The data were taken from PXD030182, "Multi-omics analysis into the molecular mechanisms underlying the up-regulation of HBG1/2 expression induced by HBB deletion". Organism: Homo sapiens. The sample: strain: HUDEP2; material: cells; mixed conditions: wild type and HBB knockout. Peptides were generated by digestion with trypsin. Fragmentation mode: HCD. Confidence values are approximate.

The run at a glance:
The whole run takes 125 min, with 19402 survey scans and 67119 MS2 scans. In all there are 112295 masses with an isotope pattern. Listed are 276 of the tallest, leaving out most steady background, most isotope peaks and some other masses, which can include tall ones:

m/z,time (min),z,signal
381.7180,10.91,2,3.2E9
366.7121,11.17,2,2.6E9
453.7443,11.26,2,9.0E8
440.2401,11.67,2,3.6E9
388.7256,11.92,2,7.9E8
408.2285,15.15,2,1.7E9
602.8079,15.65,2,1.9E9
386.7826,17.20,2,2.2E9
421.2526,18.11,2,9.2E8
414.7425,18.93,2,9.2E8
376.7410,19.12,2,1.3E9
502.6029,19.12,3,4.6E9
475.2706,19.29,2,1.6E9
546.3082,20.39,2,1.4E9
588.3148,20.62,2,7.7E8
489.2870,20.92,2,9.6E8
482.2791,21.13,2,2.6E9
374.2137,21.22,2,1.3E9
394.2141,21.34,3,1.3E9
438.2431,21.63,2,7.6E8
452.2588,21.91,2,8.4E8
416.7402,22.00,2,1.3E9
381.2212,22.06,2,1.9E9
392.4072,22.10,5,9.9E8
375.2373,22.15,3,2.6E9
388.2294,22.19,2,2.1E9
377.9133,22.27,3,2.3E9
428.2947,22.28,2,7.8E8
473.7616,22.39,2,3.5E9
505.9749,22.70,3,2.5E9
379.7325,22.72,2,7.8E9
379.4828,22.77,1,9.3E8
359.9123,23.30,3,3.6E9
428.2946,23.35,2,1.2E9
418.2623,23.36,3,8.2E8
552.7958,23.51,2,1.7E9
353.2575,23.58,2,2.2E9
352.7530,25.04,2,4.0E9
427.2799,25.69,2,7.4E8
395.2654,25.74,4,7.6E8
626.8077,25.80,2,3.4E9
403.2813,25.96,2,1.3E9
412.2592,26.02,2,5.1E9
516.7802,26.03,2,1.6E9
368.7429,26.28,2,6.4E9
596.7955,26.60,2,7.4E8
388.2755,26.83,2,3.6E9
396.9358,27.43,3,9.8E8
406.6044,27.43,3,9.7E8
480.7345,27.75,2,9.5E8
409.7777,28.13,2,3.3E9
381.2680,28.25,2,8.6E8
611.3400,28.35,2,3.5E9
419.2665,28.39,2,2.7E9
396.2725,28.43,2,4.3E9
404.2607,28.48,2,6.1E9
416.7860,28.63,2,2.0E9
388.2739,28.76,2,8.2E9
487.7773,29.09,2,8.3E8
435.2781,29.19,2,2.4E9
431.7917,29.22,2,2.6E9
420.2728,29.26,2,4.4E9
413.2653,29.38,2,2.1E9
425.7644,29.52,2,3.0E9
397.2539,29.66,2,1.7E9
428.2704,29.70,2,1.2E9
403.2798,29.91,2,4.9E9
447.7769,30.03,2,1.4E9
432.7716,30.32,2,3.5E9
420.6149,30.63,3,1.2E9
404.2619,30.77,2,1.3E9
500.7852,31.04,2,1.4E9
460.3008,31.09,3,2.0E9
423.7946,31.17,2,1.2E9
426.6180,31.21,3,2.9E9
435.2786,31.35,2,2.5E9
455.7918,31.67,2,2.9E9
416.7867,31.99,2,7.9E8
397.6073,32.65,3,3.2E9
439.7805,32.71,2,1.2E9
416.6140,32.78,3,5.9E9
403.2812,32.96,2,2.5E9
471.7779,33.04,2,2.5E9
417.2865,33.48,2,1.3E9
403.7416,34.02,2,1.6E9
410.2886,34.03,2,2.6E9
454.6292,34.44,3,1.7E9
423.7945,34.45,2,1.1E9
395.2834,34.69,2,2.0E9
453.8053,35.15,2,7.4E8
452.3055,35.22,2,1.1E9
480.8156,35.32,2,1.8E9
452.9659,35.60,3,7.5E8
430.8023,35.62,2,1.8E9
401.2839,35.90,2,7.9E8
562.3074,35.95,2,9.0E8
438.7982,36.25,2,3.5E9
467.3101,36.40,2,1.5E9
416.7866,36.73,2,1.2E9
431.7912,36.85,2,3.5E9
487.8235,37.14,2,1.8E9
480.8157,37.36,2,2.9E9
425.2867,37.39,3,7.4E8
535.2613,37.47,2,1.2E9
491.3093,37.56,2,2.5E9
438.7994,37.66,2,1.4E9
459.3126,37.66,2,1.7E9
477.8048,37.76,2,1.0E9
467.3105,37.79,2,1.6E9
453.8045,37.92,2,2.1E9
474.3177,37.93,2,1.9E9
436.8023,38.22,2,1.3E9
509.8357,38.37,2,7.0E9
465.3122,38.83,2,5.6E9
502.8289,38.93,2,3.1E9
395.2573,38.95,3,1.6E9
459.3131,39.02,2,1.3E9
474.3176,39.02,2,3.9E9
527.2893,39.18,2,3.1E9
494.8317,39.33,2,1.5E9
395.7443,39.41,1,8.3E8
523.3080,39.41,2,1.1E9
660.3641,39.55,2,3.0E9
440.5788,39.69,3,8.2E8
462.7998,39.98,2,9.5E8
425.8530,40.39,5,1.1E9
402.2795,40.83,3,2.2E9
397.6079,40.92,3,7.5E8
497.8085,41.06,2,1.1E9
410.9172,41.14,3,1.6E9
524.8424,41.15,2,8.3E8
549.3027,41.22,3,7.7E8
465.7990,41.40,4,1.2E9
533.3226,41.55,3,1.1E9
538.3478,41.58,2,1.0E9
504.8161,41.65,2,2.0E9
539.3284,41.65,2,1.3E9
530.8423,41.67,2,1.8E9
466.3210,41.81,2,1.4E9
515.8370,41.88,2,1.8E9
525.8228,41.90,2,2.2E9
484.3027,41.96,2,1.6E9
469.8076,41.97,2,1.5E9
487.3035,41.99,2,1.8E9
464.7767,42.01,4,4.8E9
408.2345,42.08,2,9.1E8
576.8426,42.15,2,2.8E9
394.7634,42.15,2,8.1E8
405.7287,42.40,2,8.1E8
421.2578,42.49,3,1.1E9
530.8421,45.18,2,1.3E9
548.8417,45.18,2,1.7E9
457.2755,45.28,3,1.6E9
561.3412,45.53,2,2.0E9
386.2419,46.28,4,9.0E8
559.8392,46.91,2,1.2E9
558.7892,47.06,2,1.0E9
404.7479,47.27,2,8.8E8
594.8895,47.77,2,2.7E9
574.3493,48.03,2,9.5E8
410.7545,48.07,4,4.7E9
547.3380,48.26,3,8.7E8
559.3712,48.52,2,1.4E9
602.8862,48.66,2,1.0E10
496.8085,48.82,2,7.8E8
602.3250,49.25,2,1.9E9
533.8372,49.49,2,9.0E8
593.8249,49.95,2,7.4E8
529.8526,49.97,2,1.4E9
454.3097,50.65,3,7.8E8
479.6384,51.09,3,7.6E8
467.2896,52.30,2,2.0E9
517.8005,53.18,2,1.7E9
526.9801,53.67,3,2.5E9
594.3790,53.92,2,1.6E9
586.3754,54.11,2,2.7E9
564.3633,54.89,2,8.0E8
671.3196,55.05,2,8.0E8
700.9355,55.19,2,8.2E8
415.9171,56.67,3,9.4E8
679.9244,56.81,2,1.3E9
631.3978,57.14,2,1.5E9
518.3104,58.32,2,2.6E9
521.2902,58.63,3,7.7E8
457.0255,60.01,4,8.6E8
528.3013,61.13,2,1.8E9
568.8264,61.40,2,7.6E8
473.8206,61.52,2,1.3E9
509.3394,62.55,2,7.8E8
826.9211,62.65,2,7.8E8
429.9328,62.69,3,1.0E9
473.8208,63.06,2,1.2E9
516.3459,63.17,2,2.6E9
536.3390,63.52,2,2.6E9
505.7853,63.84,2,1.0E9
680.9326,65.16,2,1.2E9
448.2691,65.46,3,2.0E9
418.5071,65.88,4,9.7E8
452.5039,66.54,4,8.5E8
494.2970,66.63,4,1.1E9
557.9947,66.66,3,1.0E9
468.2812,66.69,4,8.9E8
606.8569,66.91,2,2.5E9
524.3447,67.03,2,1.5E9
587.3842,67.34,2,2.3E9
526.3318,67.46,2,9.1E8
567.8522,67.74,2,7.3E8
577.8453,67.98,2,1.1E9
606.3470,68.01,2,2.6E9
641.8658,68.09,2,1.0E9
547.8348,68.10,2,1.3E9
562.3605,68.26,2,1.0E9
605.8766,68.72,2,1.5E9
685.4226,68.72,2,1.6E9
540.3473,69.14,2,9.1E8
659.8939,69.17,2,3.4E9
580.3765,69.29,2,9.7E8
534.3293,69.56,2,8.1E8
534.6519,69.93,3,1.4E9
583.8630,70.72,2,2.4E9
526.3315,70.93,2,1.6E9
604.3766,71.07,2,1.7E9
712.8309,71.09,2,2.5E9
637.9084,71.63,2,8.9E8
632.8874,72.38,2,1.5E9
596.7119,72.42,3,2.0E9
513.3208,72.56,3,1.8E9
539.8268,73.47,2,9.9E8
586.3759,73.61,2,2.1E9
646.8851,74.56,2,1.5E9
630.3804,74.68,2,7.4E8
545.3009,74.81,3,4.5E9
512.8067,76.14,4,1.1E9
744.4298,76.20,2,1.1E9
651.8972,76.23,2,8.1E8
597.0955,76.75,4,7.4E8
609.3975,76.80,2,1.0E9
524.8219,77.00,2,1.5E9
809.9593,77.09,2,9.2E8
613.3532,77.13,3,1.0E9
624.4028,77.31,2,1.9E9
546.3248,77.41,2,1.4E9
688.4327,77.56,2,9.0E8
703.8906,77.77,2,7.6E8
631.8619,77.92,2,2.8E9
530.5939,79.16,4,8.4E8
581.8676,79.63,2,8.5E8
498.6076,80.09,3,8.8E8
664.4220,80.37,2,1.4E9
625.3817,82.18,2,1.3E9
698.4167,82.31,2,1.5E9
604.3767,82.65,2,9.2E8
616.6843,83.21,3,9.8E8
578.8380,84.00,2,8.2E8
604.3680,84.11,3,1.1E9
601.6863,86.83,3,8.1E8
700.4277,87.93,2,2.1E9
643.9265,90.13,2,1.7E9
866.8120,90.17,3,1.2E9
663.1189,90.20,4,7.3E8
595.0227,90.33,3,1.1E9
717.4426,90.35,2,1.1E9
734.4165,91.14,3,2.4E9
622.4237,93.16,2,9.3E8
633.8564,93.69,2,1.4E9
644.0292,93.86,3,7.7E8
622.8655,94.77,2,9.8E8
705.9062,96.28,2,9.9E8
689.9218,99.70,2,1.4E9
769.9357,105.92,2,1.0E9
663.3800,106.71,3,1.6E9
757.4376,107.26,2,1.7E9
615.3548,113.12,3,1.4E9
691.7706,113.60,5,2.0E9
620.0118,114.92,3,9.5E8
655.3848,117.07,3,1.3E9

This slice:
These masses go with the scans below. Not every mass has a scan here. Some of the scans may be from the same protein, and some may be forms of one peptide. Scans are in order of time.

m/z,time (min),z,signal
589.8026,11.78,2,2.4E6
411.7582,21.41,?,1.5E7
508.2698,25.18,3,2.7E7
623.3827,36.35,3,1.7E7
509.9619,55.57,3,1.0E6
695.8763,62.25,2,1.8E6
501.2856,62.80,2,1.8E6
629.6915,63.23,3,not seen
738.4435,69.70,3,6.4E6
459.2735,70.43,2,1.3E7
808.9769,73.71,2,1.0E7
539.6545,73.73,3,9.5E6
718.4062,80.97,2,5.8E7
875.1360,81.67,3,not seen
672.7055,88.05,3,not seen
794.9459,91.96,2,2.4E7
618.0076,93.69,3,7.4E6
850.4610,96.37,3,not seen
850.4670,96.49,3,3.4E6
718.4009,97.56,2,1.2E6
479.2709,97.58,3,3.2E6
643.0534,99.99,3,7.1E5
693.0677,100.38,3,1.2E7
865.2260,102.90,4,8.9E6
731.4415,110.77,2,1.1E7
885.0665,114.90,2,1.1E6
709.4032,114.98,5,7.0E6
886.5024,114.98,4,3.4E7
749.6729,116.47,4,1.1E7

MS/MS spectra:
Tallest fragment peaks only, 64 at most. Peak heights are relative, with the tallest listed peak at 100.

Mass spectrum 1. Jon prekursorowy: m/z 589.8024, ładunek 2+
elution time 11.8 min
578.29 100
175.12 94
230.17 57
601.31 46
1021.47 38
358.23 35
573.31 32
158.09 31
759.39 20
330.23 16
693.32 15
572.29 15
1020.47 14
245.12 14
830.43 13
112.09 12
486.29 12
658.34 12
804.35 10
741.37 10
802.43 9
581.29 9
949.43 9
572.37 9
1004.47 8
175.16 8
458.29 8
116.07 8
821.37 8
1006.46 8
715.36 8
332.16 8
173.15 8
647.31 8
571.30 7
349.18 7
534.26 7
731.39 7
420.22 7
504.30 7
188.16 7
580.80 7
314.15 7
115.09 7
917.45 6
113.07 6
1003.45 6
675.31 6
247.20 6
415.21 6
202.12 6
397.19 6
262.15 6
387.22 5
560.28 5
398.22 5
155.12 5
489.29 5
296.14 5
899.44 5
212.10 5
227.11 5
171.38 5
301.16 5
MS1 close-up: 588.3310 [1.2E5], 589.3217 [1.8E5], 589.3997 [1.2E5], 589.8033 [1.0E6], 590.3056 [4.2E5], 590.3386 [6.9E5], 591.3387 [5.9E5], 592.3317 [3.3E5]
Assignments: 175.12 y(1), 262.15 y(2), 349.18 y(3), 420.22 y(4), 578.29 y(6), 693.32 y(7), 821.37 y(8), 358.23 b(1), 486.29 b(2), 601.31 b(3), 658.34 b(4), 759.39 b(5), 830.43 b(6), 917.45 b(7), 158.09 y(1)-NH3, 245.12 y(2)-NH3, 332.16 y(3)-NH3, 560.28 y(6)-H2O, 675.31 y(7)-H2O, 804.35 y(8)-NH3, 741.37 b(5)-H2O, 899.44 b(7)-H2O, 330.23 a(1), 458.29 a(2), 731.39 a(5), 802.43 a(6), 580.80 precursor-H2O++, 581.29 precursor-NH3++, 112.09 Imm-R-NH3, 230.17 tag ion
Proposed sequence: [TMT6plex]-QQN[Deamidated]GTASSR [99%]
From: G-patch domain and KOW motifs-containing protein (GPKOW, Q92917)

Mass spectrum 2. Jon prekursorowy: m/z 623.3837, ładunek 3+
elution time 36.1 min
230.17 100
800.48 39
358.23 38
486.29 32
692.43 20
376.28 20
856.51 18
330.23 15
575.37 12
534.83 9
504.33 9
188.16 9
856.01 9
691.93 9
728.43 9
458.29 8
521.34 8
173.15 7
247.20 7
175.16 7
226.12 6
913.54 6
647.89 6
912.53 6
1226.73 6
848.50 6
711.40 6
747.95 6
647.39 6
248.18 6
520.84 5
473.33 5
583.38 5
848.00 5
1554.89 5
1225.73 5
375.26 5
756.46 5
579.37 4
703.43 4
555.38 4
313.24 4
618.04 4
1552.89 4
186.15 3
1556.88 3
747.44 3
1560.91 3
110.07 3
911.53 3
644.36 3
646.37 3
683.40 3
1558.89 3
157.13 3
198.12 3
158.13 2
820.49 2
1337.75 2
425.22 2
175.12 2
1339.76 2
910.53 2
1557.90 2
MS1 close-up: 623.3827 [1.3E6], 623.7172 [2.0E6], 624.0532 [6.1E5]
Assignments: 376.28 y(1), 504.33 y(2), 575.37 y(3), 703.43 y(4), 800.48 y(5), 579.37 y(6)++, 691.93 y(8)++, 358.23 b(1), 486.29 b(2), 711.40 b(4), 534.83 b(5)++, 647.39 b(7)++, 747.44 y(9)-NH3++, 330.23 a(1), 458.29 a(2), 683.40 a(4), 425.22 PQAQ internal, 583.38 PQK[TMT6plex] internal, 230.17 tag ion, 647.89 b(7)++ isotope
Proposed sequence: [TMT6plex]-QQPQK[TMT6plex]PQAQK[TMT6plex] [99%]
From: Protein RRP5 homolog (PDCD11, Q14690)

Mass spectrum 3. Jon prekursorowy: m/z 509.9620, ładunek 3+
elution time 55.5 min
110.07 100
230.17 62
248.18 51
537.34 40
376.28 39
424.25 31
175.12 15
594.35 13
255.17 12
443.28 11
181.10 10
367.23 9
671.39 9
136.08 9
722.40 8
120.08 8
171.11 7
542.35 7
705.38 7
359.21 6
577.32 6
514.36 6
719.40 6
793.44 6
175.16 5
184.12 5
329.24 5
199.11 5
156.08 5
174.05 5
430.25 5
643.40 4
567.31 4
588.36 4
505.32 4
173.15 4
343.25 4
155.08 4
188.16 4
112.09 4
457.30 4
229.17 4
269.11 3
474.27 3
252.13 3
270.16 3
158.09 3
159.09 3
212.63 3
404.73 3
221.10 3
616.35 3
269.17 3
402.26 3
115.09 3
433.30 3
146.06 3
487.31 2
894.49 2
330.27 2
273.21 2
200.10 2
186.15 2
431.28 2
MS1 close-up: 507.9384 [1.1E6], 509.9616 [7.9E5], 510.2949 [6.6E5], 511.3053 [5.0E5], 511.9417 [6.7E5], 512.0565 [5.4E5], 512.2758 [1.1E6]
Assignments: 376.28 y(1), 594.35 y(2), 722.40 y(3), 793.44 y(4), 894.49 y(5), 367.23 b(1), 184.12 b(1)++, 424.25 b(2), 212.63 b(2)++, 537.34 b(3), 269.17 b(3)++, 577.32 y(2)-NH3, 705.38 y(3)-NH3, 359.21 b(5)-H2O++, 171.11 GI internal, 181.10 PT-H2O internal, 199.11 PT internal, 200.10 AQ internal, 110.07 Imm-H, 159.09 Imm-W, 230.17 tag ion
Proposed sequence: [TMT6plex]-HGIPTAQW[Dioxidation]K[TMT6plex] [90%]
From: Trifunctional purine biosynthetic protein adenosine-3 (GART, P22102)

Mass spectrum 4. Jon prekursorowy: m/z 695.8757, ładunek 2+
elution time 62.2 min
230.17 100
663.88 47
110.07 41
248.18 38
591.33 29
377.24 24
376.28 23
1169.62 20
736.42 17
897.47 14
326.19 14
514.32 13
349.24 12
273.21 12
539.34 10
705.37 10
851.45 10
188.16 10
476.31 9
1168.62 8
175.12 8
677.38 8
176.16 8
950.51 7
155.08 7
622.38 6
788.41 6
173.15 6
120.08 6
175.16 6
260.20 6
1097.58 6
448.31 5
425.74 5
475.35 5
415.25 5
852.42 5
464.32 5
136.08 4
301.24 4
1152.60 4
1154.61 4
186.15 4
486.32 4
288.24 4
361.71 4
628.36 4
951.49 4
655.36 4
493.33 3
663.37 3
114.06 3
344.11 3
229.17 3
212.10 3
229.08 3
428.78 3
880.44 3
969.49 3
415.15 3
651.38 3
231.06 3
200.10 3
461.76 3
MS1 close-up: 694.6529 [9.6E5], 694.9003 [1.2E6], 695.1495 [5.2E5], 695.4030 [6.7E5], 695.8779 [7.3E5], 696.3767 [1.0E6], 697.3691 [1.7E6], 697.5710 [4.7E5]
Assignments: 376.28 y(1), 539.34 y(2), 377.24 b(1), 476.31 b(2), 591.33 b(3), 705.37 b(4), 622.38 y(3)-CH4SO, 736.42 y(4)-CH4SO, 851.45 y(5)-CH4SO, 950.51 y(6)-CH4SO, 788.41 b(5)-CH4SO, 349.24 a(1), 448.31 a(2), 677.38 a(4), 663.88 precursor-CH4SO++, 120.08 Imm-F, 136.08 Imm-Y, 230.17 tag ion
Proposed sequence: [TMT6plex]-FVDNM[Oxidation]YK[TMT6plex] [99%]
From: G-patch domain and KOW motifs-containing protein (GPKOW, Q92917)

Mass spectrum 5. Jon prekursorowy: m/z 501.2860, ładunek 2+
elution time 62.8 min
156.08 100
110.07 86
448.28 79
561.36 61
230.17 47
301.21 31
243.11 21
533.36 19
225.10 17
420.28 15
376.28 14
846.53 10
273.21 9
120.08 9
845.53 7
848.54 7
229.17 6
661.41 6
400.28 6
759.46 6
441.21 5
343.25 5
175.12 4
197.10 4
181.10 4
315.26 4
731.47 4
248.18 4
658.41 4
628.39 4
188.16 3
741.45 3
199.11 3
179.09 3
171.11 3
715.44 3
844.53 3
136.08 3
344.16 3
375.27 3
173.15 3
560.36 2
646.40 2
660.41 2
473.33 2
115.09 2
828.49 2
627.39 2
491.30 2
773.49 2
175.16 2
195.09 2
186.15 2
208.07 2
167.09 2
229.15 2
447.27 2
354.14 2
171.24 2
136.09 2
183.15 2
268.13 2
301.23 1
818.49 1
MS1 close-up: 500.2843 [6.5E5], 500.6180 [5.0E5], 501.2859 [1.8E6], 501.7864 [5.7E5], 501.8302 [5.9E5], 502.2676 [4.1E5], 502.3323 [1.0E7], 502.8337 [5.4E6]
Assignments: 156.08 y(1), 243.11 y(2), 344.16 y(3), 441.21 y(4), 301.21 b(1), 448.28 b(2), 561.36 b(3), 658.41 b(4), 759.46 b(5), 225.10 y(2)-H2O, 741.45 b(5)-H2O, 273.21 a(1), 420.28 a(2), 533.36 a(3), 731.47 a(5), 171.11 PT-CO internal, 181.10 PT-H2O internal, 199.11 PT internal, 110.07 Imm-H, 120.08 Imm-F, 230.17 tag ion
Proposed sequence: [TMT6plex]-AFLPTSH [98%]
From: Protein RRP5 homolog (PDCD11, Q14690)

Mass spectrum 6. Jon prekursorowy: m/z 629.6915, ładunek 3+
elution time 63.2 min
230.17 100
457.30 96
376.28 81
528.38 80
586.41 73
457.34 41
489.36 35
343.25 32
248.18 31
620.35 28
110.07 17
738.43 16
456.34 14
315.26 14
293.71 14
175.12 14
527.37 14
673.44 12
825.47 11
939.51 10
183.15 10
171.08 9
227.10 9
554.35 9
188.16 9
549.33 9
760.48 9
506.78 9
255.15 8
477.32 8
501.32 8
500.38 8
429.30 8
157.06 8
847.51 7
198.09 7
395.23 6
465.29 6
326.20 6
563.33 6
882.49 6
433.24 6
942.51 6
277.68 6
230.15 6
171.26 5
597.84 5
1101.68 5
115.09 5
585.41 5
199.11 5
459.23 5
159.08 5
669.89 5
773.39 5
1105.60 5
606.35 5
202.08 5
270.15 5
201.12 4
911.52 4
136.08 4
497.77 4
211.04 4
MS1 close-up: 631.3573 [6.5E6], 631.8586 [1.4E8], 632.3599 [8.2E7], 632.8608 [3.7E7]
Assignments: 376.28 y(1), 489.36 y(2), 586.41 y(3), 293.71 y(3)++, 673.44 y(4), 760.48 y(5), 847.51 y(6), 343.25 b(1), 457.30 b(2), 554.35 b(3), 738.43 b(5), 825.47 b(6), 882.49 b(7), 939.51 b(8), 315.26 a(1), 429.30 a(2), 911.52 a(8), 159.08 GT internal, 202.08 SGG internal, 230.17 tag ion
Proposed sequence: [TMT6plex]-INPPSSGGTSSSPIK[TMT6plex] [99%]
From: POU domain, class 2, transcription factor 1 (POU2F1, P14859)

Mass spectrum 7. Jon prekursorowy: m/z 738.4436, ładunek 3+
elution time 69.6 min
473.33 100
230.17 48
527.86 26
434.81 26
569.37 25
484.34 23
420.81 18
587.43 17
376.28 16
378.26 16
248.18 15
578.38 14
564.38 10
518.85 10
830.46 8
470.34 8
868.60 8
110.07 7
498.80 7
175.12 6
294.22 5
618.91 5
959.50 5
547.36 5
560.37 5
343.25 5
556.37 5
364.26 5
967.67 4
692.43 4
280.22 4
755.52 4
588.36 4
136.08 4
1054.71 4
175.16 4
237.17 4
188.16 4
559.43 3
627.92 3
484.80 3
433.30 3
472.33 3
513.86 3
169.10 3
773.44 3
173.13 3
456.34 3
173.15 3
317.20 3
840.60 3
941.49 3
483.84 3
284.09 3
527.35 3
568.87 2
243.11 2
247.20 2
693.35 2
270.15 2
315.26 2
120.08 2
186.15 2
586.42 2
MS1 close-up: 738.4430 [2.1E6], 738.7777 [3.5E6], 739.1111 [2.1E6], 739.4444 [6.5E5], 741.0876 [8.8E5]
Assignments: 376.28 y(1), 473.33 y(2), 237.17 y(2)++, 588.36 y(3), 773.44 y(5), 830.46 y(6), 959.50 y(7), 587.43 b(1), 294.22 b(1)++, 755.52 b(3), 378.26 b(3)++, 868.60 b(4), 434.81 b(4)++, 967.67 b(5), 484.34 b(5)++, 1054.71 b(6), 527.86 b(6)++, 578.38 b(7)++, 627.92 b(8)++, 692.43 b(9)++, 941.49 y(7)-H2O, 518.85 b(6)-H2O++, 569.37 b(7)-H2O++, 618.91 b(8)-H2O++, 559.43 a(1), 840.60 a(4), 169.10 PA internal, 243.11 GGQ internal, 230.17 tag ion
Proposed sequence: [TMT6plex]-K[TMT6plex]PALVSTVEGGQDPK[TMT6plex] [99%]
From: Protein RRP5 homolog (PDCD11, Q14690)

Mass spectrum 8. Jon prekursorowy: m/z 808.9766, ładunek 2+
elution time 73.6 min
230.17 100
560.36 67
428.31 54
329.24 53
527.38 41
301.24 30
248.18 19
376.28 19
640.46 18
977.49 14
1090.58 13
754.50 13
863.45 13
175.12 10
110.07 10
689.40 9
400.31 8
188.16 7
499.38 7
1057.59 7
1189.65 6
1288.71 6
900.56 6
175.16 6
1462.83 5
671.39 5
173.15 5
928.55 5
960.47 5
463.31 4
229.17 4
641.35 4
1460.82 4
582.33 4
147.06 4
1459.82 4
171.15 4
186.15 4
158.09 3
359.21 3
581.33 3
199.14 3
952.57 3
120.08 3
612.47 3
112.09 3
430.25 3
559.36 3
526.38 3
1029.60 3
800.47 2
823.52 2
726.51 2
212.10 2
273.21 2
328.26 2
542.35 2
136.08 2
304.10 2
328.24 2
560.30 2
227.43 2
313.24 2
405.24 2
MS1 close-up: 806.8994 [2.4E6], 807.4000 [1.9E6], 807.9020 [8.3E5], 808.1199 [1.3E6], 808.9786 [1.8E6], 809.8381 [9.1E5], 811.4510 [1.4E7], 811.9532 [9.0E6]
Assignments: 376.28 y(1), 463.31 y(2), 560.36 y(3), 689.40 y(4), 863.45 y(5), 977.49 y(6), 1090.58 y(7), 1189.65 y(8), 1288.71 y(9), 329.24 b(1), 428.31 b(2), 527.38 b(3), 640.46 b(4), 754.50 b(5), 928.55 b(6), 1057.59 b(7), 542.35 y(3)-H2O, 671.39 y(4)-H2O, 960.47 y(6)-NH3, 301.24 a(1), 400.31 a(2), 499.38 a(3), 612.47 a(4), 726.51 a(5), 900.56 a(6), 1029.60 a(7), 800.47 precursor-NH3++, 171.15 VV-CO internal, 199.14 VV internal, 304.10 C[+71.0371]E internal, 230.17 tag ion
Proposed sequence: [+229.1629]-VVVLNC[+71.0371]EPSK[+229.1629] [90%]
From: Protein RRP5 homolog (PDCD11, Q14690)

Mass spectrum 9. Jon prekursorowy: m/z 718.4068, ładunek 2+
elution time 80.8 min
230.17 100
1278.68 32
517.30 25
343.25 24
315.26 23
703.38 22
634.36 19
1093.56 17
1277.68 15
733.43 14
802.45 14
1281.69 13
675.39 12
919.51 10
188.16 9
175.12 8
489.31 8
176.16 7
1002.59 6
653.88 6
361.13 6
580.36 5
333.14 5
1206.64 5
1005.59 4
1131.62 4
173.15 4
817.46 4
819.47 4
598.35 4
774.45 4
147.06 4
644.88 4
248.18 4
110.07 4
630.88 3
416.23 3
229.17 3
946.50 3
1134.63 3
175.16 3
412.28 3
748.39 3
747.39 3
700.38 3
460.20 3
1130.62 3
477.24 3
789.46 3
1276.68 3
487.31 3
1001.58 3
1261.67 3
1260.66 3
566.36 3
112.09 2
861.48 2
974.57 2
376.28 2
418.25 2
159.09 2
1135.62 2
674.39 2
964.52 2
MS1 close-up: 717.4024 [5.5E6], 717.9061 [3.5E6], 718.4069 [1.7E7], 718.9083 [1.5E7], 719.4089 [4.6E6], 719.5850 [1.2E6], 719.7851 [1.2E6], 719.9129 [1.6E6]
Assignments: 634.36 y(3), 733.43 y(4), 919.51 y(5), 1093.56 y(6), 343.25 b(1), 517.30 b(2), 703.38 b(3), 802.45 b(4), 580.36 b(5)++, 644.88 b(6)++, 315.26 a(1), 489.31 a(2), 675.39 a(3), 774.45 a(4), 460.20 C[+71.0371]WV internal, 817.46 C[+71.0371]WVK[+229.1629] internal, 159.09 Imm-W, 230.17 tag ion
Proposed sequence: [+229.1629]-IC[+71.0371]WVK[+229.1629]EE [90%]
From: Trifunctional purine biosynthetic protein adenosine-3 (GART, P22102)

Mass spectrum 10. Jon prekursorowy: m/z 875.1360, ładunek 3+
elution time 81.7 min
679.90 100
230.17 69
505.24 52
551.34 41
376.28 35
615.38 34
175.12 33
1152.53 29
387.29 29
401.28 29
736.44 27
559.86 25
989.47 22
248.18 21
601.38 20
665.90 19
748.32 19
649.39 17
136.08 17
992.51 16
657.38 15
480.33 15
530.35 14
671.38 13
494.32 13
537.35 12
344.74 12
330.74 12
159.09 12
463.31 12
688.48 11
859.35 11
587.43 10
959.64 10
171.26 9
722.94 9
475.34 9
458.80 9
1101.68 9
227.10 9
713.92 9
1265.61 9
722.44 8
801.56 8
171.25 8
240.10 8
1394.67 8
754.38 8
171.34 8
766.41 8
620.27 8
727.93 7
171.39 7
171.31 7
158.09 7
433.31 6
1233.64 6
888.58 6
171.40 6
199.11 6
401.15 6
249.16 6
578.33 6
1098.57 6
Assignments: 175.12 y(1), 505.24 y(4), 620.27 y(5), 748.32 y(6), 989.47 y(8), 1152.53 y(9), 1265.61 y(10), 1394.67 y(11), 587.43 b(1), 688.48 b(2), 344.74 b(2)++, 801.56 b(3), 401.28 b(3)++, 494.32 b(4)++, 1101.68 b(5), 551.34 b(5)++, 615.38 b(6)++, 679.90 b(7)++, 736.44 b(8)++, 158.09 y(1)-NH3, 859.35 y(7)-NH3, 671.38 b(7)-NH3++, 727.93 b(8)-NH3++, 136.08 Imm-Y, 159.09 Imm-W, 230.17 tag ion
Proposed sequence: [TMT6plex]-K[TMT6plex]TLWNQELYIQQDNSER [99%]
From: G-patch domain and KOW motifs-containing protein (GPKOW, Q92917)

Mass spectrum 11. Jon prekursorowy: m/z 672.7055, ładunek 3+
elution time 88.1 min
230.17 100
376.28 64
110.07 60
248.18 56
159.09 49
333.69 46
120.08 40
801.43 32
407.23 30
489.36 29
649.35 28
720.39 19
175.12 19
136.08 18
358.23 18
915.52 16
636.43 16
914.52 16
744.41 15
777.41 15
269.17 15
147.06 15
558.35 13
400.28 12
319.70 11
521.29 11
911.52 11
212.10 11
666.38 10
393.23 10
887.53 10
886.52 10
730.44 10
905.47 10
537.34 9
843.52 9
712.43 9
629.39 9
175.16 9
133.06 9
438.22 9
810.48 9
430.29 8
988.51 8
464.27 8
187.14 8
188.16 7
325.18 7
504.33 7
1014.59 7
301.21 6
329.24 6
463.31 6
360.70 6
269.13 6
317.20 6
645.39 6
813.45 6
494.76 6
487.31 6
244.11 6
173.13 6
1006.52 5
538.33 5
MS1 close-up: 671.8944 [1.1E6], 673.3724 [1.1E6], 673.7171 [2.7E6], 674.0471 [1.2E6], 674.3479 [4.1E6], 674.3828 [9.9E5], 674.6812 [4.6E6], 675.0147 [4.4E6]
Assignments: 376.28 y(1), 489.36 y(2), 636.43 y(3), 810.48 y(4), 911.52 y(5), 358.23 b(1), 521.29 b(2), 649.35 b(3), 720.39 b(4), 777.41 b(5), 905.47 b(6), 1006.52 b(7), 988.51 b(7)-H2O, 120.08 Imm-F, 136.08 Imm-Y, 230.17 tag ion
Proposed sequence: [+229.1629]-QYQAGQTVTC[+71.0371]FLK[+229.1629] [90%]
From: Protein RRP5 homolog (PDCD11, Q14690)

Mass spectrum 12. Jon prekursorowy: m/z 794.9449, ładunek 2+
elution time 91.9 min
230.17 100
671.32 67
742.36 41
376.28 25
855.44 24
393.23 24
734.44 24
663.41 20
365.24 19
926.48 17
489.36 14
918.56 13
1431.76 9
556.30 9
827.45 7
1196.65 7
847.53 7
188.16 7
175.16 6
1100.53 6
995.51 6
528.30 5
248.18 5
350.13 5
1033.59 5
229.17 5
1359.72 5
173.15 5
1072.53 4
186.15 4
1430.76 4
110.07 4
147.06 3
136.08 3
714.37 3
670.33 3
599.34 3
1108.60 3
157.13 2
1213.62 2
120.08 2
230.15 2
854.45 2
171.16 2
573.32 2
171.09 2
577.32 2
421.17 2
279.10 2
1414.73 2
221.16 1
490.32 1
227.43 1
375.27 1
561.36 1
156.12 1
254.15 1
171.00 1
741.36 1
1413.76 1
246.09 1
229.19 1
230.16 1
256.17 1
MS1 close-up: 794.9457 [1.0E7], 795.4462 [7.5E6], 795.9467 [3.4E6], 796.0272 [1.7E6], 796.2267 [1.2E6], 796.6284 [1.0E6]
Assignments: 376.28 y(1), 489.36 y(2), 663.41 y(3), 734.44 y(4), 847.53 y(5), 918.56 y(6), 1033.59 y(7), 1196.65 y(8), 393.23 b(1), 556.30 b(2), 671.32 b(3), 742.36 b(4), 855.44 b(5), 926.48 b(6), 1100.53 b(7), 1213.62 b(8), 365.24 a(1), 528.30 a(2), 714.37 a(4), 827.45 a(5), 1072.53 a(7), 246.09 AC[+71.0371] internal, 256.17 AIA internal, 279.10 YD internal, 350.13 YDA internal, 136.08 Imm-Y, 230.17 tag ion
Proposed sequence: [+229.1629]-YYDAIAC[+71.0371]LK[+229.1629] [90%]
From: AH receptor-interacting protein (AIP, O00170)

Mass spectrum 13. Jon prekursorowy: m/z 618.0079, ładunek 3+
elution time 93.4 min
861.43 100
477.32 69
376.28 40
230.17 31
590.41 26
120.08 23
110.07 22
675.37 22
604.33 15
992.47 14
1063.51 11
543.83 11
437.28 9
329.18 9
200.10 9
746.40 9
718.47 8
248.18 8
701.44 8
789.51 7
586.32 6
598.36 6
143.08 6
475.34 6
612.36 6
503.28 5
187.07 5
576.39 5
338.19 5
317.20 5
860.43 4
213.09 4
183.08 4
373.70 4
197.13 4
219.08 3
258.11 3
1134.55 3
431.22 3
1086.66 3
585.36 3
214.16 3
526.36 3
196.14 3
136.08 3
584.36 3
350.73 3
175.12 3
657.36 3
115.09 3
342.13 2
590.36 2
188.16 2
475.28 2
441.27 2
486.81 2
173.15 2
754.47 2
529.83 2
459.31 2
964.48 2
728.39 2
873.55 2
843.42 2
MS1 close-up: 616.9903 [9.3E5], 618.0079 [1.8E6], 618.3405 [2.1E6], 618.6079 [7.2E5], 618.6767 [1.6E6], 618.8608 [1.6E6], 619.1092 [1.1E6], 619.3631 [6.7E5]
Assignments: 376.28 y(1), 477.32 y(2), 590.41 y(3), 718.47 y(4), 789.51 y(5), 317.20 b(1), 503.28 b(2), 604.33 b(3), 675.37 b(4), 746.40 b(5), 861.43 b(6), 992.47 b(7), 1063.51 b(8), 1134.55 b(9), 459.31 y(2)-H2O, 701.44 y(4)-NH3, 350.73 y(4)-H2O++, 586.32 b(3)-H2O, 657.36 b(4)-H2O, 843.42 b(6)-H2O, 475.28 a(2), 964.48 a(7), 115.09 AA-CO internal, 143.08 AA internal, 187.07 AD internal, 200.10 AQ internal, 258.11 AAD internal, 230.17 tag ion
Proposed sequence: [TMT6plex]-SWTAADMAAQITK[TMT6plex] [99%]
From: HLA class I histocompatibility antigen, A alpha chain (HLA-A, P04439) (or a close relative)

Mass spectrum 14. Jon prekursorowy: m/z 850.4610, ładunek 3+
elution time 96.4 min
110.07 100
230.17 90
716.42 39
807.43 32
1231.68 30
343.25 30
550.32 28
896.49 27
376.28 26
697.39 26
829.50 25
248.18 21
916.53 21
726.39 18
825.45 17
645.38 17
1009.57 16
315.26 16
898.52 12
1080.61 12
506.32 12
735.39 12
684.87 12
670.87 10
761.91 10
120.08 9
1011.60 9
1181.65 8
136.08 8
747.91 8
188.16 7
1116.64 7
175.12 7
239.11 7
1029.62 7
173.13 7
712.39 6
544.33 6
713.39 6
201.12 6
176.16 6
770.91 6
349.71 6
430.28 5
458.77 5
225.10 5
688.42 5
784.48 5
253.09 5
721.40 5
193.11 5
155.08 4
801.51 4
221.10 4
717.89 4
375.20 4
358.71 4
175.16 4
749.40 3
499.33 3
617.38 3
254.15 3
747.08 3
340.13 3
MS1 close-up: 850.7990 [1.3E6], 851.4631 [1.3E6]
Assignments: 376.28 y(1), 550.32 y(2), 697.39 y(3), 825.45 y(4), 896.49 y(5), 1009.57 y(6), 1080.61 y(7), 1181.65 y(8), 343.25 b(1), 430.28 b(2), 544.33 b(3), 645.38 b(4), 716.42 b(5), 829.50 b(6), 916.53 b(7), 1029.62 b(8), 1116.64 b(9), 1231.68 b(10), 684.87 b(11)++, 735.39 b(12)++, 770.91 b(13)++, 898.52 b(7)-H2O, 1011.60 b(8)-H2O, 726.39 b(12)-H2O++, 761.91 b(13)-H2O++, 315.26 a(1), 617.38 a(4), 688.42 a(5), 801.51 a(6), 173.13 IS-CO internal, 201.12 IS internal, 221.10 HT-H2O internal, 225.10 DH-CO internal, 239.11 HT internal, 253.09 DH internal, 340.13 SDH internal, 110.07 Imm-H, 120.08 Imm-F, 230.17 tag ion
Proposed sequence: [+229.1629]-ISNTAISISDHTALAQFC[+71.0371]K[+229.1629] [90%]
From: Trifunctional purine biosynthetic protein adenosine-3 (GART, P22102)

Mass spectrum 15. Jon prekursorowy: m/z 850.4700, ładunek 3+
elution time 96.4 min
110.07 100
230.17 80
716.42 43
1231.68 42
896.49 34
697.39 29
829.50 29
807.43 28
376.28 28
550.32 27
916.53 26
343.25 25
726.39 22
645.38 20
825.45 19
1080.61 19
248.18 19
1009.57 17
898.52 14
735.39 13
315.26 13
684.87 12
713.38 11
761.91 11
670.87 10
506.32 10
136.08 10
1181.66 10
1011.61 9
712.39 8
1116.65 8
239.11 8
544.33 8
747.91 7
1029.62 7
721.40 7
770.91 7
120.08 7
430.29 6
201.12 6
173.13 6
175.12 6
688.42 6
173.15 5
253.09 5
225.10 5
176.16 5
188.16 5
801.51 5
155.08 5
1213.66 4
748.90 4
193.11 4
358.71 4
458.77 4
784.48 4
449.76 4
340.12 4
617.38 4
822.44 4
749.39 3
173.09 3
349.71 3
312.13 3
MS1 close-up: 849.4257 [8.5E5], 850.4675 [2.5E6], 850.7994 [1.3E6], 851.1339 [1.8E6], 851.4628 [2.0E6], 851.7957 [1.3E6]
The same precursor as scan 14 and at about the same time. Shared peaks include that scan's y(1), y(2), y(3), y(4), y(5), y(6), y(7) and y(8).
Assignments: 376.28 y(1), 550.32 y(2), 697.39 y(3), 825.45 y(4), 896.49 y(5), 1009.57 y(6), 1080.61 y(7), 1181.66 y(8), 343.25 b(1), 430.29 b(2), 544.33 b(3), 645.38 b(4), 716.42 b(5), 829.50 b(6), 916.53 b(7), 1029.62 b(8), 1116.65 b(9), 1231.68 b(10), 684.87 b(11)++, 735.39 b(12)++, 770.91 b(13)++, 898.52 b(7)-H2O, 1011.61 b(8)-H2O, 1213.66 b(10)-H2O, 726.39 b(12)-H2O++, 761.91 b(13)-H2O++, 315.26 a(1), 617.38 a(4), 688.42 a(5), 801.51 a(6), 155.08 TA-H2O internal, 173.09 TA internal, 173.13 IS-CO internal, 201.12 IS internal, 225.10 DH-CO internal, 239.11 HT internal, 253.09 DH internal, 340.12 SDH internal, 110.07 Imm-H, 120.08 Imm-F, 230.17 tag ion
Proposed sequence: [+229.1629]-ISNTAISISDHTALAQFC[+71.0371]K[+229.1629] [90%]
From: Trifunctional purine biosynthetic protein adenosine-3 (GART, P22102)

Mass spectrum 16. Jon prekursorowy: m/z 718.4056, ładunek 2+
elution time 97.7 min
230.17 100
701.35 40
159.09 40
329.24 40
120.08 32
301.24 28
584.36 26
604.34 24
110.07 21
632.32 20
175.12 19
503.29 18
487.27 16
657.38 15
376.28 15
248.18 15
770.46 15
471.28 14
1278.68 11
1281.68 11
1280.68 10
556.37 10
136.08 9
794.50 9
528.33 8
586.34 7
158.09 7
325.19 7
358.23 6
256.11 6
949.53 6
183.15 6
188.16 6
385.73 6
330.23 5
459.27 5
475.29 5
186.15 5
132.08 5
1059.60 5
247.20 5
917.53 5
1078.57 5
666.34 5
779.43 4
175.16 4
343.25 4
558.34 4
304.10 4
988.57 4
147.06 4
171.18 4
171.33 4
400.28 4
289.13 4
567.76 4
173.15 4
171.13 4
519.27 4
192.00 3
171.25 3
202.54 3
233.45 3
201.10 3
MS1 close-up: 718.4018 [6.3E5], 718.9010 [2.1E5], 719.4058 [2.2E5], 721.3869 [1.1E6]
Assignments: 175.12 y(1), 519.27 y(5), 666.34 y(6), 779.43 y(7), 949.53 y(9), 1078.57 y(10), 358.23 b(1), 487.27 b(2), 586.34 b(3), 657.38 b(4), 770.46 b(5), 917.53 b(6), 988.57 b(7), 1059.60 b(8), 158.09 y(1)-NH3, 289.13 y(2)-NH3, 330.23 a(1), 459.27 a(2), 558.34 a(3), 120.08 Imm-F, 230.17 tag ion
Proposed sequence: [TMT6plex]-QEVALFAAAMR [90%]
From: Acetoacetyl-CoA synthetase (AACS, Q86V21)

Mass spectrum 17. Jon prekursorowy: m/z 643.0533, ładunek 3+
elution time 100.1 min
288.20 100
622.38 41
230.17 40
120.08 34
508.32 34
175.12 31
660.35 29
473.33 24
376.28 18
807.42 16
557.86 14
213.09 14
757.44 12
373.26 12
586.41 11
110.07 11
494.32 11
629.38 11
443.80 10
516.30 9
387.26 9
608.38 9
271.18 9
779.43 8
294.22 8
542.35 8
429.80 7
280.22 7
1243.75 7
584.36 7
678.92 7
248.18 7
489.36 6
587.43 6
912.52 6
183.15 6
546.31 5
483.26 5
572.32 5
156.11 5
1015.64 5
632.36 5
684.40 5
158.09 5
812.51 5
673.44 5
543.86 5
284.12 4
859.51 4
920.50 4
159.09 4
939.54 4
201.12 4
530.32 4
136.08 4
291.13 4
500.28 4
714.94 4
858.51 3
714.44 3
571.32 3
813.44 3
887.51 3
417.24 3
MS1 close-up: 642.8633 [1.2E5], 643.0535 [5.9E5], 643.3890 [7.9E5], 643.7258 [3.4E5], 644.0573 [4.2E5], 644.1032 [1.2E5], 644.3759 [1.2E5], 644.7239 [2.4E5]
Assignments: 175.12 y(1), 288.20 y(2), 500.28 y(4), 571.32 y(5), 684.40 y(6), 912.52 y(8), 587.43 b(1), 294.22 b(1)++, 387.26 b(2)++, 443.80 b(3)++, 1015.64 b(4), 508.32 b(4)++, 557.86 b(5)++, 1243.75 b(6), 622.38 b(6)++, 678.92 b(7)++, 714.44 b(8)++, 158.09 y(1)-NH3, 271.18 y(2)-NH3, 483.26 y(4)-NH3, 213.09 PD internal, 284.12 APD internal, 159.09 Imm-W, 230.17 tag ion, 714.94 b(8)++ isotope
Proposed sequence: [TMT6plex]-K[TMT6plex]WLEVEIAPDIR [99%]
From: Protein RRP5 homolog (PDCD11, Q14690)

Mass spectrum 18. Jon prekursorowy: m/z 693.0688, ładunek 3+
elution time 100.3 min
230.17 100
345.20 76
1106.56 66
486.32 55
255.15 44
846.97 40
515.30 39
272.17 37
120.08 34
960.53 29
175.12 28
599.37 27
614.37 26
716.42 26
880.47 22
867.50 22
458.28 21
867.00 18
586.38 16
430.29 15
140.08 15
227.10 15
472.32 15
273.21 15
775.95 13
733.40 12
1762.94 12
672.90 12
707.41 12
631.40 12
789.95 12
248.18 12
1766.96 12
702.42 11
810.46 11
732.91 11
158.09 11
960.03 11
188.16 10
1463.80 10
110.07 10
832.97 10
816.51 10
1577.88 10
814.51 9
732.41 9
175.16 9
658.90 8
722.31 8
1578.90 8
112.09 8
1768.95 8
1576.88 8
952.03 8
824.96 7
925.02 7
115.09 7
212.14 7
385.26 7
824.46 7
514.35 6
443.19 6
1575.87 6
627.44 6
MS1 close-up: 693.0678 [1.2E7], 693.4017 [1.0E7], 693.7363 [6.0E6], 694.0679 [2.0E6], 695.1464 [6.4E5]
Assignments: 175.12 y(1), 272.17 y(2), 385.26 y(3), 733.40 y(6), 880.47 y(7), 1106.56 y(9), 732.41 y(10)++, 810.46 y(12)++, 867.00 y(13)++, 345.20 b(1), 458.28 b(2), 515.30 b(3), 614.37 b(4), 486.32 b(5)++, 599.37 b(7)++, 672.90 b(8)++, 716.42 b(9)++, 1578.90 b(10), 789.95 b(10)++, 846.97 b(11)++, 952.03 b(13)++, 158.09 y(1)-NH3, 255.15 y(2)-NH3, 707.41 b(9)-H2O++, 430.29 a(2), 586.38 a(4), 227.10 PE internal, 514.35 GVK[TMT6plex] internal, 627.44 IGVK[TMT6plex] internal, 722.31 PEFSFN internal, 112.09 Imm-R-NH3, 120.08 Imm-F, 230.17 tag ion, 732.91 y(10)++ isotope, 867.50 y(13)++ isotope
Proposed sequence: [TMT6plex]-DIGVK[TMT6plex]PEFSFNIPR [99%]
From: Ankyrin repeat domain-containing protein 27 (ANKRD27, Q96NW4)

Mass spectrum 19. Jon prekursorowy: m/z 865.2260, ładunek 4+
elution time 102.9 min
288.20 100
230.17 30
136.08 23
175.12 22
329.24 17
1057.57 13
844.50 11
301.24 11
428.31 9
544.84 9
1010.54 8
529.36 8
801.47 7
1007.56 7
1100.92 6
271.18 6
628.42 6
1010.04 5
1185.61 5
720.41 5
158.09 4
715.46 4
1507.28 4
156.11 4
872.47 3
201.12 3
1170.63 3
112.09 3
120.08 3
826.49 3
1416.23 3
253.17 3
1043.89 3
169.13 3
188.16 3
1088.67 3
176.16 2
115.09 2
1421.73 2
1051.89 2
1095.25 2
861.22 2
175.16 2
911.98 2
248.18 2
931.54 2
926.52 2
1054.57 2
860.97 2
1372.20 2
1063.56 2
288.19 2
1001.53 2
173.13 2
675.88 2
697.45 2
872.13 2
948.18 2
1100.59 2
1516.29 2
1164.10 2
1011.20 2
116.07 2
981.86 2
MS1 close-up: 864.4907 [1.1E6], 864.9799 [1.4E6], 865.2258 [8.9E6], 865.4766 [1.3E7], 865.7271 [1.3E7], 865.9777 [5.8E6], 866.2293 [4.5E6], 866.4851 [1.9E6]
Assignments: 175.12 y(1), 288.20 y(2), 1088.67 y(7), 544.84 y(7)++, 675.88 y(9)++, 911.98 y(13)++, 1010.04 y(15)++, 872.13 y(19)+++, 1043.89 y(24)+++, 329.24 b(1), 428.31 b(2), 529.36 b(3), 628.42 b(4), 715.46 b(5), 844.50 b(6), 1007.56 b(7), 1170.63 b(8), 720.41 b(10)++, 1054.57 b(16)++, 1185.61 b(18)++, 1057.57 b(23)+++, 1095.25 b(24)+++, 158.09 y(1)-NH3, 271.18 y(2)-NH3, 1001.53 y(15)-NH3++, 1507.28 y(23)-NH3++, 697.45 b(5)-H2O, 826.49 b(6)-H2O, 301.24 a(1), 860.97 precursor-NH3++++, 173.13 VT-CO internal, 201.12 VT internal, 112.09 Imm-R-NH3, 120.08 Imm-F, 136.08 Imm-Y, 230.17 tag ion, 861.22 precursor-NH3++++ isotope, 872.47 y(19)+++ isotope, 1010.54 y(15)++ isotope
Proposed sequence: [TMT6plex]-VVTVSEYYLRPVSQQEFDK[TMT6plex]NTLDLR [99%]
From: G-patch domain and KOW motifs-containing protein (GPKOW, Q92917)

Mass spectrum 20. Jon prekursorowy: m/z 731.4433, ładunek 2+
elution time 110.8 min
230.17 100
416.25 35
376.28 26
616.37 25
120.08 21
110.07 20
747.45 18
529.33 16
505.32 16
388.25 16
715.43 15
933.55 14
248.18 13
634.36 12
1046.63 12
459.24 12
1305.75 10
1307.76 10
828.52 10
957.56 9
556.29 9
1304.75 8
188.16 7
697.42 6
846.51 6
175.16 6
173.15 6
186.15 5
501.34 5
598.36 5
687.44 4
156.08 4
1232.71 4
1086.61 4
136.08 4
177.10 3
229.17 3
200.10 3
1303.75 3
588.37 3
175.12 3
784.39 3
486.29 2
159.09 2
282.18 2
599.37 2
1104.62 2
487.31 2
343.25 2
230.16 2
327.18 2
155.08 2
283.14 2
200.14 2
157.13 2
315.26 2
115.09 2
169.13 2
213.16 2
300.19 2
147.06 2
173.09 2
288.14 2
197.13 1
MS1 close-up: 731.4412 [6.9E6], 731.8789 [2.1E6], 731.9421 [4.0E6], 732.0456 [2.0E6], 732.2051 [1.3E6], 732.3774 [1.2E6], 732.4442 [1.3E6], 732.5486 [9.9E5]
Assignments: 376.28 y(1), 505.32 y(2), 634.36 y(3), 747.45 y(4), 846.51 y(5), 933.55 y(6), 1046.63 y(7), 416.25 b(1), 529.33 b(2), 616.37 b(3), 715.43 b(4), 828.52 b(5), 957.56 b(6), 1086.61 b(7), 487.31 y(2)-H2O, 598.36 b(3)-H2O, 697.42 b(4)-H2O, 388.25 a(1), 501.34 a(2), 588.37 a(3), 687.44 a(4), 213.16 VL internal, 282.18 LSV-H2O internal, 300.19 LSV internal, 159.09 Imm-W, 230.17 tag ion
Proposed sequence: [TMT6plex]-WLSVLEEK[TMT6plex] [99%]
From: Acetoacetyl-CoA synthetase (AACS, Q86V21)

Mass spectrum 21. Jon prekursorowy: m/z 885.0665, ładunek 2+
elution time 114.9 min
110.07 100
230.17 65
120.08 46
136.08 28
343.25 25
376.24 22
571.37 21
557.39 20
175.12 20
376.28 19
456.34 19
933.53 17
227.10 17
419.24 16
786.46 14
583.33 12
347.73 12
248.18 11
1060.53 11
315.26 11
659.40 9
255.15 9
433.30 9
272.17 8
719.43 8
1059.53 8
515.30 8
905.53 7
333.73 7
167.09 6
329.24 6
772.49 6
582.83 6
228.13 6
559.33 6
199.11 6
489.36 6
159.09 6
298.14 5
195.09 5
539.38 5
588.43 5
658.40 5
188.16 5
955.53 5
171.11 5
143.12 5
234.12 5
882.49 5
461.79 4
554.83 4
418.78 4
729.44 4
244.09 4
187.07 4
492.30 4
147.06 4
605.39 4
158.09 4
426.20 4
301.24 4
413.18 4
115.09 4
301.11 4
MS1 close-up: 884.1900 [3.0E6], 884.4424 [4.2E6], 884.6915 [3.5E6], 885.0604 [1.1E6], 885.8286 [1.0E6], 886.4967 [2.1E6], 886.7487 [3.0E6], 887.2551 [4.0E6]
Assignments: 376.28 y(1), 489.36 y(2), 588.43 y(3), 343.25 b(1), 456.34 b(2), 571.37 b(3), 955.53 b(7), 315.26 a(1), 230.17 tag ion
Proposed sequence: [TMT6plex]-LLDPSAEIIVLK[TMT6plex] [90%]
From: Ubiquitin carboxyl-terminal hydrolase 28 (USP28, Q96RU2)

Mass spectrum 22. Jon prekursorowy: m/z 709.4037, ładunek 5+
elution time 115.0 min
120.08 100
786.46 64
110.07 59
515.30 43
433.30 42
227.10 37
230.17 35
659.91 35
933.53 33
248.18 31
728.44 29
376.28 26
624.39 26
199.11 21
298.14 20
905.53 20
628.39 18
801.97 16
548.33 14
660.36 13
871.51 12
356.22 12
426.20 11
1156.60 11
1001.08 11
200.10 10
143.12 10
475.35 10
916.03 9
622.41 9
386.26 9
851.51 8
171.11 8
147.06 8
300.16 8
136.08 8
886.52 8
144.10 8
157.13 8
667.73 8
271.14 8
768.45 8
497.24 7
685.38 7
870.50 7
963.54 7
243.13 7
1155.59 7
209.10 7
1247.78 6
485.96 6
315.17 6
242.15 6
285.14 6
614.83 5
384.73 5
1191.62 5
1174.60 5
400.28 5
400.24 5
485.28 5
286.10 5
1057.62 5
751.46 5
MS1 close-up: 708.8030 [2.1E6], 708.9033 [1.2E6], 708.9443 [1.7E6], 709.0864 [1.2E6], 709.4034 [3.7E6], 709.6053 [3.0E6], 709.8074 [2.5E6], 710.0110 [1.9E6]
Assignments: 376.28 y(1), 433.30 y(2), 548.33 y(3), 1247.78 y(8), 624.39 y(8)++, 659.91 y(9)++, 728.44 y(10)++, 485.96 y(10)+++, 801.97 y(11)++, 851.51 y(12)++, 916.03 y(13)++, 1001.08 y(15)++, 667.73 y(15)+++, 1057.62 y(16)++, 386.26 b(2), 515.30 b(3), 628.39 b(4), 786.46 b(6), 933.53 b(7), 768.45 b(6)-H2O, 905.53 a(7), 143.12 LG-CO internal, 171.11 LG internal, 199.11 PE-CO internal, 200.10 AQ internal, 209.10 HA internal, 227.10 PE internal, 242.15 ALG internal, 243.13 EI internal, 271.14 AQA internal, 285.14 FH internal, 298.14 PEA internal, 300.16 GLE internal, 426.20 PEAQ internal, 497.24 PEAQA internal, 110.07 Imm-H, 120.08 Imm-F, 230.17 tag ion
Proposed sequence: [TMT6plex]-GVEITGFPEAQALGLEVFHAGTALK[TMT6plex]N[Deamidated]GK[TMT6plex] [99%]
From: Trifunctional purine biosynthetic protein adenosine-3 (GART, P22102)

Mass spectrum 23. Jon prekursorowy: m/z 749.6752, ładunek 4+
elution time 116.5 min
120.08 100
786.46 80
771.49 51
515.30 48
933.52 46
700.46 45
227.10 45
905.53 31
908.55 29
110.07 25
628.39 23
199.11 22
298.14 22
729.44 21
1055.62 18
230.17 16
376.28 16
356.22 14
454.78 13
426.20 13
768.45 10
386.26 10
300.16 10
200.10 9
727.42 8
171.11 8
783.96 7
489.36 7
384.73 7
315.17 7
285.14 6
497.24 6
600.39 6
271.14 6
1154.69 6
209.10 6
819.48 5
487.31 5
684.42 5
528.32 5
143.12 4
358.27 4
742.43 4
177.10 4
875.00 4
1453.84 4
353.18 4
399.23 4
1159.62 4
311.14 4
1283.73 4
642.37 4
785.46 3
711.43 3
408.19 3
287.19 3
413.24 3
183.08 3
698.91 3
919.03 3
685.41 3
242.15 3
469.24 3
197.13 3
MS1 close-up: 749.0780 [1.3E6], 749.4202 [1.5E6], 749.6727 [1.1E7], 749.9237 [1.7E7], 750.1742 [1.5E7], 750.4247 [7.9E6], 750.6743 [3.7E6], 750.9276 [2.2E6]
Compared with scan 22, this peptide measures about 547.31 Da lighter. Shared peaks include scan 22's b(2), b(3), b(4), b(6), b(7) and y(1). Moved by the same mass, divided by the ion's charge: that scan's y(8) to 700.46 (y(5) here), y(10)++ to 454.78 (y(7)++ here), y(11)++ to 528.32 (y(8)++ here), y(13)++ to 642.37 (y(10)++ here), y(15)++ to 727.42 (y(12)++ here).
Assignments: 376.28 y(1), 489.36 y(2), 700.46 y(5), 771.49 y(6), 908.55 y(7), 454.78 y(7)++, 1055.62 y(8), 528.32 y(8)++, 1154.69 y(9), 1283.73 y(10), 642.37 y(10)++, 698.91 y(11)++, 1453.84 y(12), 727.42 y(12)++, 783.96 y(13)++, 819.48 y(14)++, 919.03 y(16)++, 287.19 b(1), 386.26 b(2), 515.30 b(3), 628.39 b(4), 729.44 b(5), 786.46 b(6), 933.52 b(7), 1159.62 b(9), 875.00 y(15)-NH3++, 711.43 b(5)-H2O, 768.45 b(6)-H2O, 358.27 a(2), 487.31 a(3), 600.39 a(4), 905.53 a(7), 143.12 LG-CO internal, 171.11 LG internal, 199.11 PE-CO internal, 200.10 AQ internal, 209.10 HA internal, 227.10 PE internal, 242.15 ALG internal, 271.14 AQA internal, 285.14 FH internal, 298.14 PEA internal, 300.16 GLE internal, 399.23 GLEV internal, 413.24 LGLE internal, 426.20 PEAQ internal, 497.24 PEAQA internal, 110.07 Imm-H, 120.08 Imm-F, 230.17 tag ion
Proposed sequence: [TMT6plex]-GVEITGFPEAQALGLEVFHAGT[Dehydrated]ALK[TMT6plex] [85%]
From: Trifunctional purine biosynthetic protein adenosine-3 (GART, P22102)

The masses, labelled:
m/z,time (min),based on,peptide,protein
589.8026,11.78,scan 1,[TMT6plex]-QQN[Deamidated]GTASSR,GPKOW
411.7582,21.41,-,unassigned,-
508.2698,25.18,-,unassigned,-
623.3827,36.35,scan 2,[TMT6plex]-QQPQK[TMT6plex]PQAQK[TMT6plex],PDCD11
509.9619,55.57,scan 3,[TMT6plex]-HGIPTAQW[Dioxidation]K[TMT6plex],GART
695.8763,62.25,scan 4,[TMT6plex]-FVDNM[Oxidation]YK[TMT6plex],GPKOW
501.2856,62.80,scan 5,[TMT6plex]-AFLPTSH,PDCD11
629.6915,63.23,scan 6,[TMT6plex]-INPPSSGGTSSSPIK[TMT6plex],POU2F1
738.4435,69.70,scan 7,[TMT6plex]-K[TMT6plex]PALVSTVEGGQDPK[TMT6plex],PDCD11
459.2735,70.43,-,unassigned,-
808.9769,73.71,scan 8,[+229.1629]-VVVLNC[+71.0371]EPSK[+229.1629],PDCD11
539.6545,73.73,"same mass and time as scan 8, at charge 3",[+229.1629]-VVVLNC[+71.0371]EPSK[+229.1629],PDCD11
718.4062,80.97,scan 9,[+229.1629]-IC[+71.0371]WVK[+229.1629]EE,GART
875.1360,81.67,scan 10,[TMT6plex]-K[TMT6plex]TLWNQELYIQQDNSER,GPKOW
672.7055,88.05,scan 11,[+229.1629]-QYQAGQTVTC[+71.0371]FLK[+229.1629],PDCD11
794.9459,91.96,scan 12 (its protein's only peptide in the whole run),[+229.1629]-YYDAIAC[+71.0371]LK[+229.1629],AIP (rests on one peptide)
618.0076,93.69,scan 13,[TMT6plex]-SWTAADMAAQITK[TMT6plex],HLA-A (or a close relative)
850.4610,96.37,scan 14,[+229.1629]-ISNTAISISDHTALAQFC[+71.0371]K[+229.1629],GART
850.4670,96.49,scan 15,[+229.1629]-ISNTAISISDHTALAQFC[+71.0371]K[+229.1629],GART
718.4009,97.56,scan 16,[TMT6plex]-QEVALFAAAMR,AACS
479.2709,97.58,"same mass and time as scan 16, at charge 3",[TMT6plex]-QEVALFAAAMR,AACS
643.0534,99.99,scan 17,[TMT6plex]-K[TMT6plex]WLEVEIAPDIR,PDCD11
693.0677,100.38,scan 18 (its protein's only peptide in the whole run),[TMT6plex]-DIGVK[TMT6plex]PEFSFNIPR,ANKRD27 (rests on one peptide)
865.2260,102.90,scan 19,[TMT6plex]-VVTVSEYYLRPVSQQEFDK[TMT6plex]NTLDLR,GPKOW
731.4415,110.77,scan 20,[TMT6plex]-WLSVLEEK[TMT6plex],AACS
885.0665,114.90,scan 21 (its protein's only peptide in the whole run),[TMT6plex]-LLDPSAEIIVLK[TMT6plex],USP28 (rests on one peptide)
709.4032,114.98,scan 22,[TMT6plex]-GVEITGFPEAQALGLEVFHAGTALK[TMT6plex]N[Deamidated]GK[TMT6plex],GART
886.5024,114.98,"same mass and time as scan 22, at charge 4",[TMT6plex]-GVEITGFPEAQALGLEVFHAGTALK[TMT6plex]N[Deamidated]GK[TMT6plex],GART
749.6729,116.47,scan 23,[TMT6plex]-GVEITGFPEAQALGLEVFHAGT[Dehydrated]ALK[TMT6plex],GART

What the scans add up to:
- Scans 1, 4, 10 and 19: 4 peptides of G-patch domain and KOW motifs-containing protein (GPKOW, Q92917). These scans cover residues 281-331 and 366-372 of its 476 residues.
- Scans 2, 5, 7, 8, 11 and 17: 6 peptides of Protein RRP5 homolog (PDCD11, Q14690). These scans cover residues 594-603, 662-668, 707-721, 1145-1157, 1164-1175 and 1458-1467 of its 1871 residues.
- Scans 3, 9, 14, 15, 22 and 23: 5 peptides of Trifunctional purine biosynthetic protein adenosine-3 (GART, P22102). These scans cover residues 45-63, 117-125, 351-378 and 1004-1010 of its 1010 residues.
- Scans 16 and 20: 2 peptides of Acetoacetyl-CoA synthetase (AACS, Q86V21). These scans cover residues 136-146 and 384-391 of its 672 residues.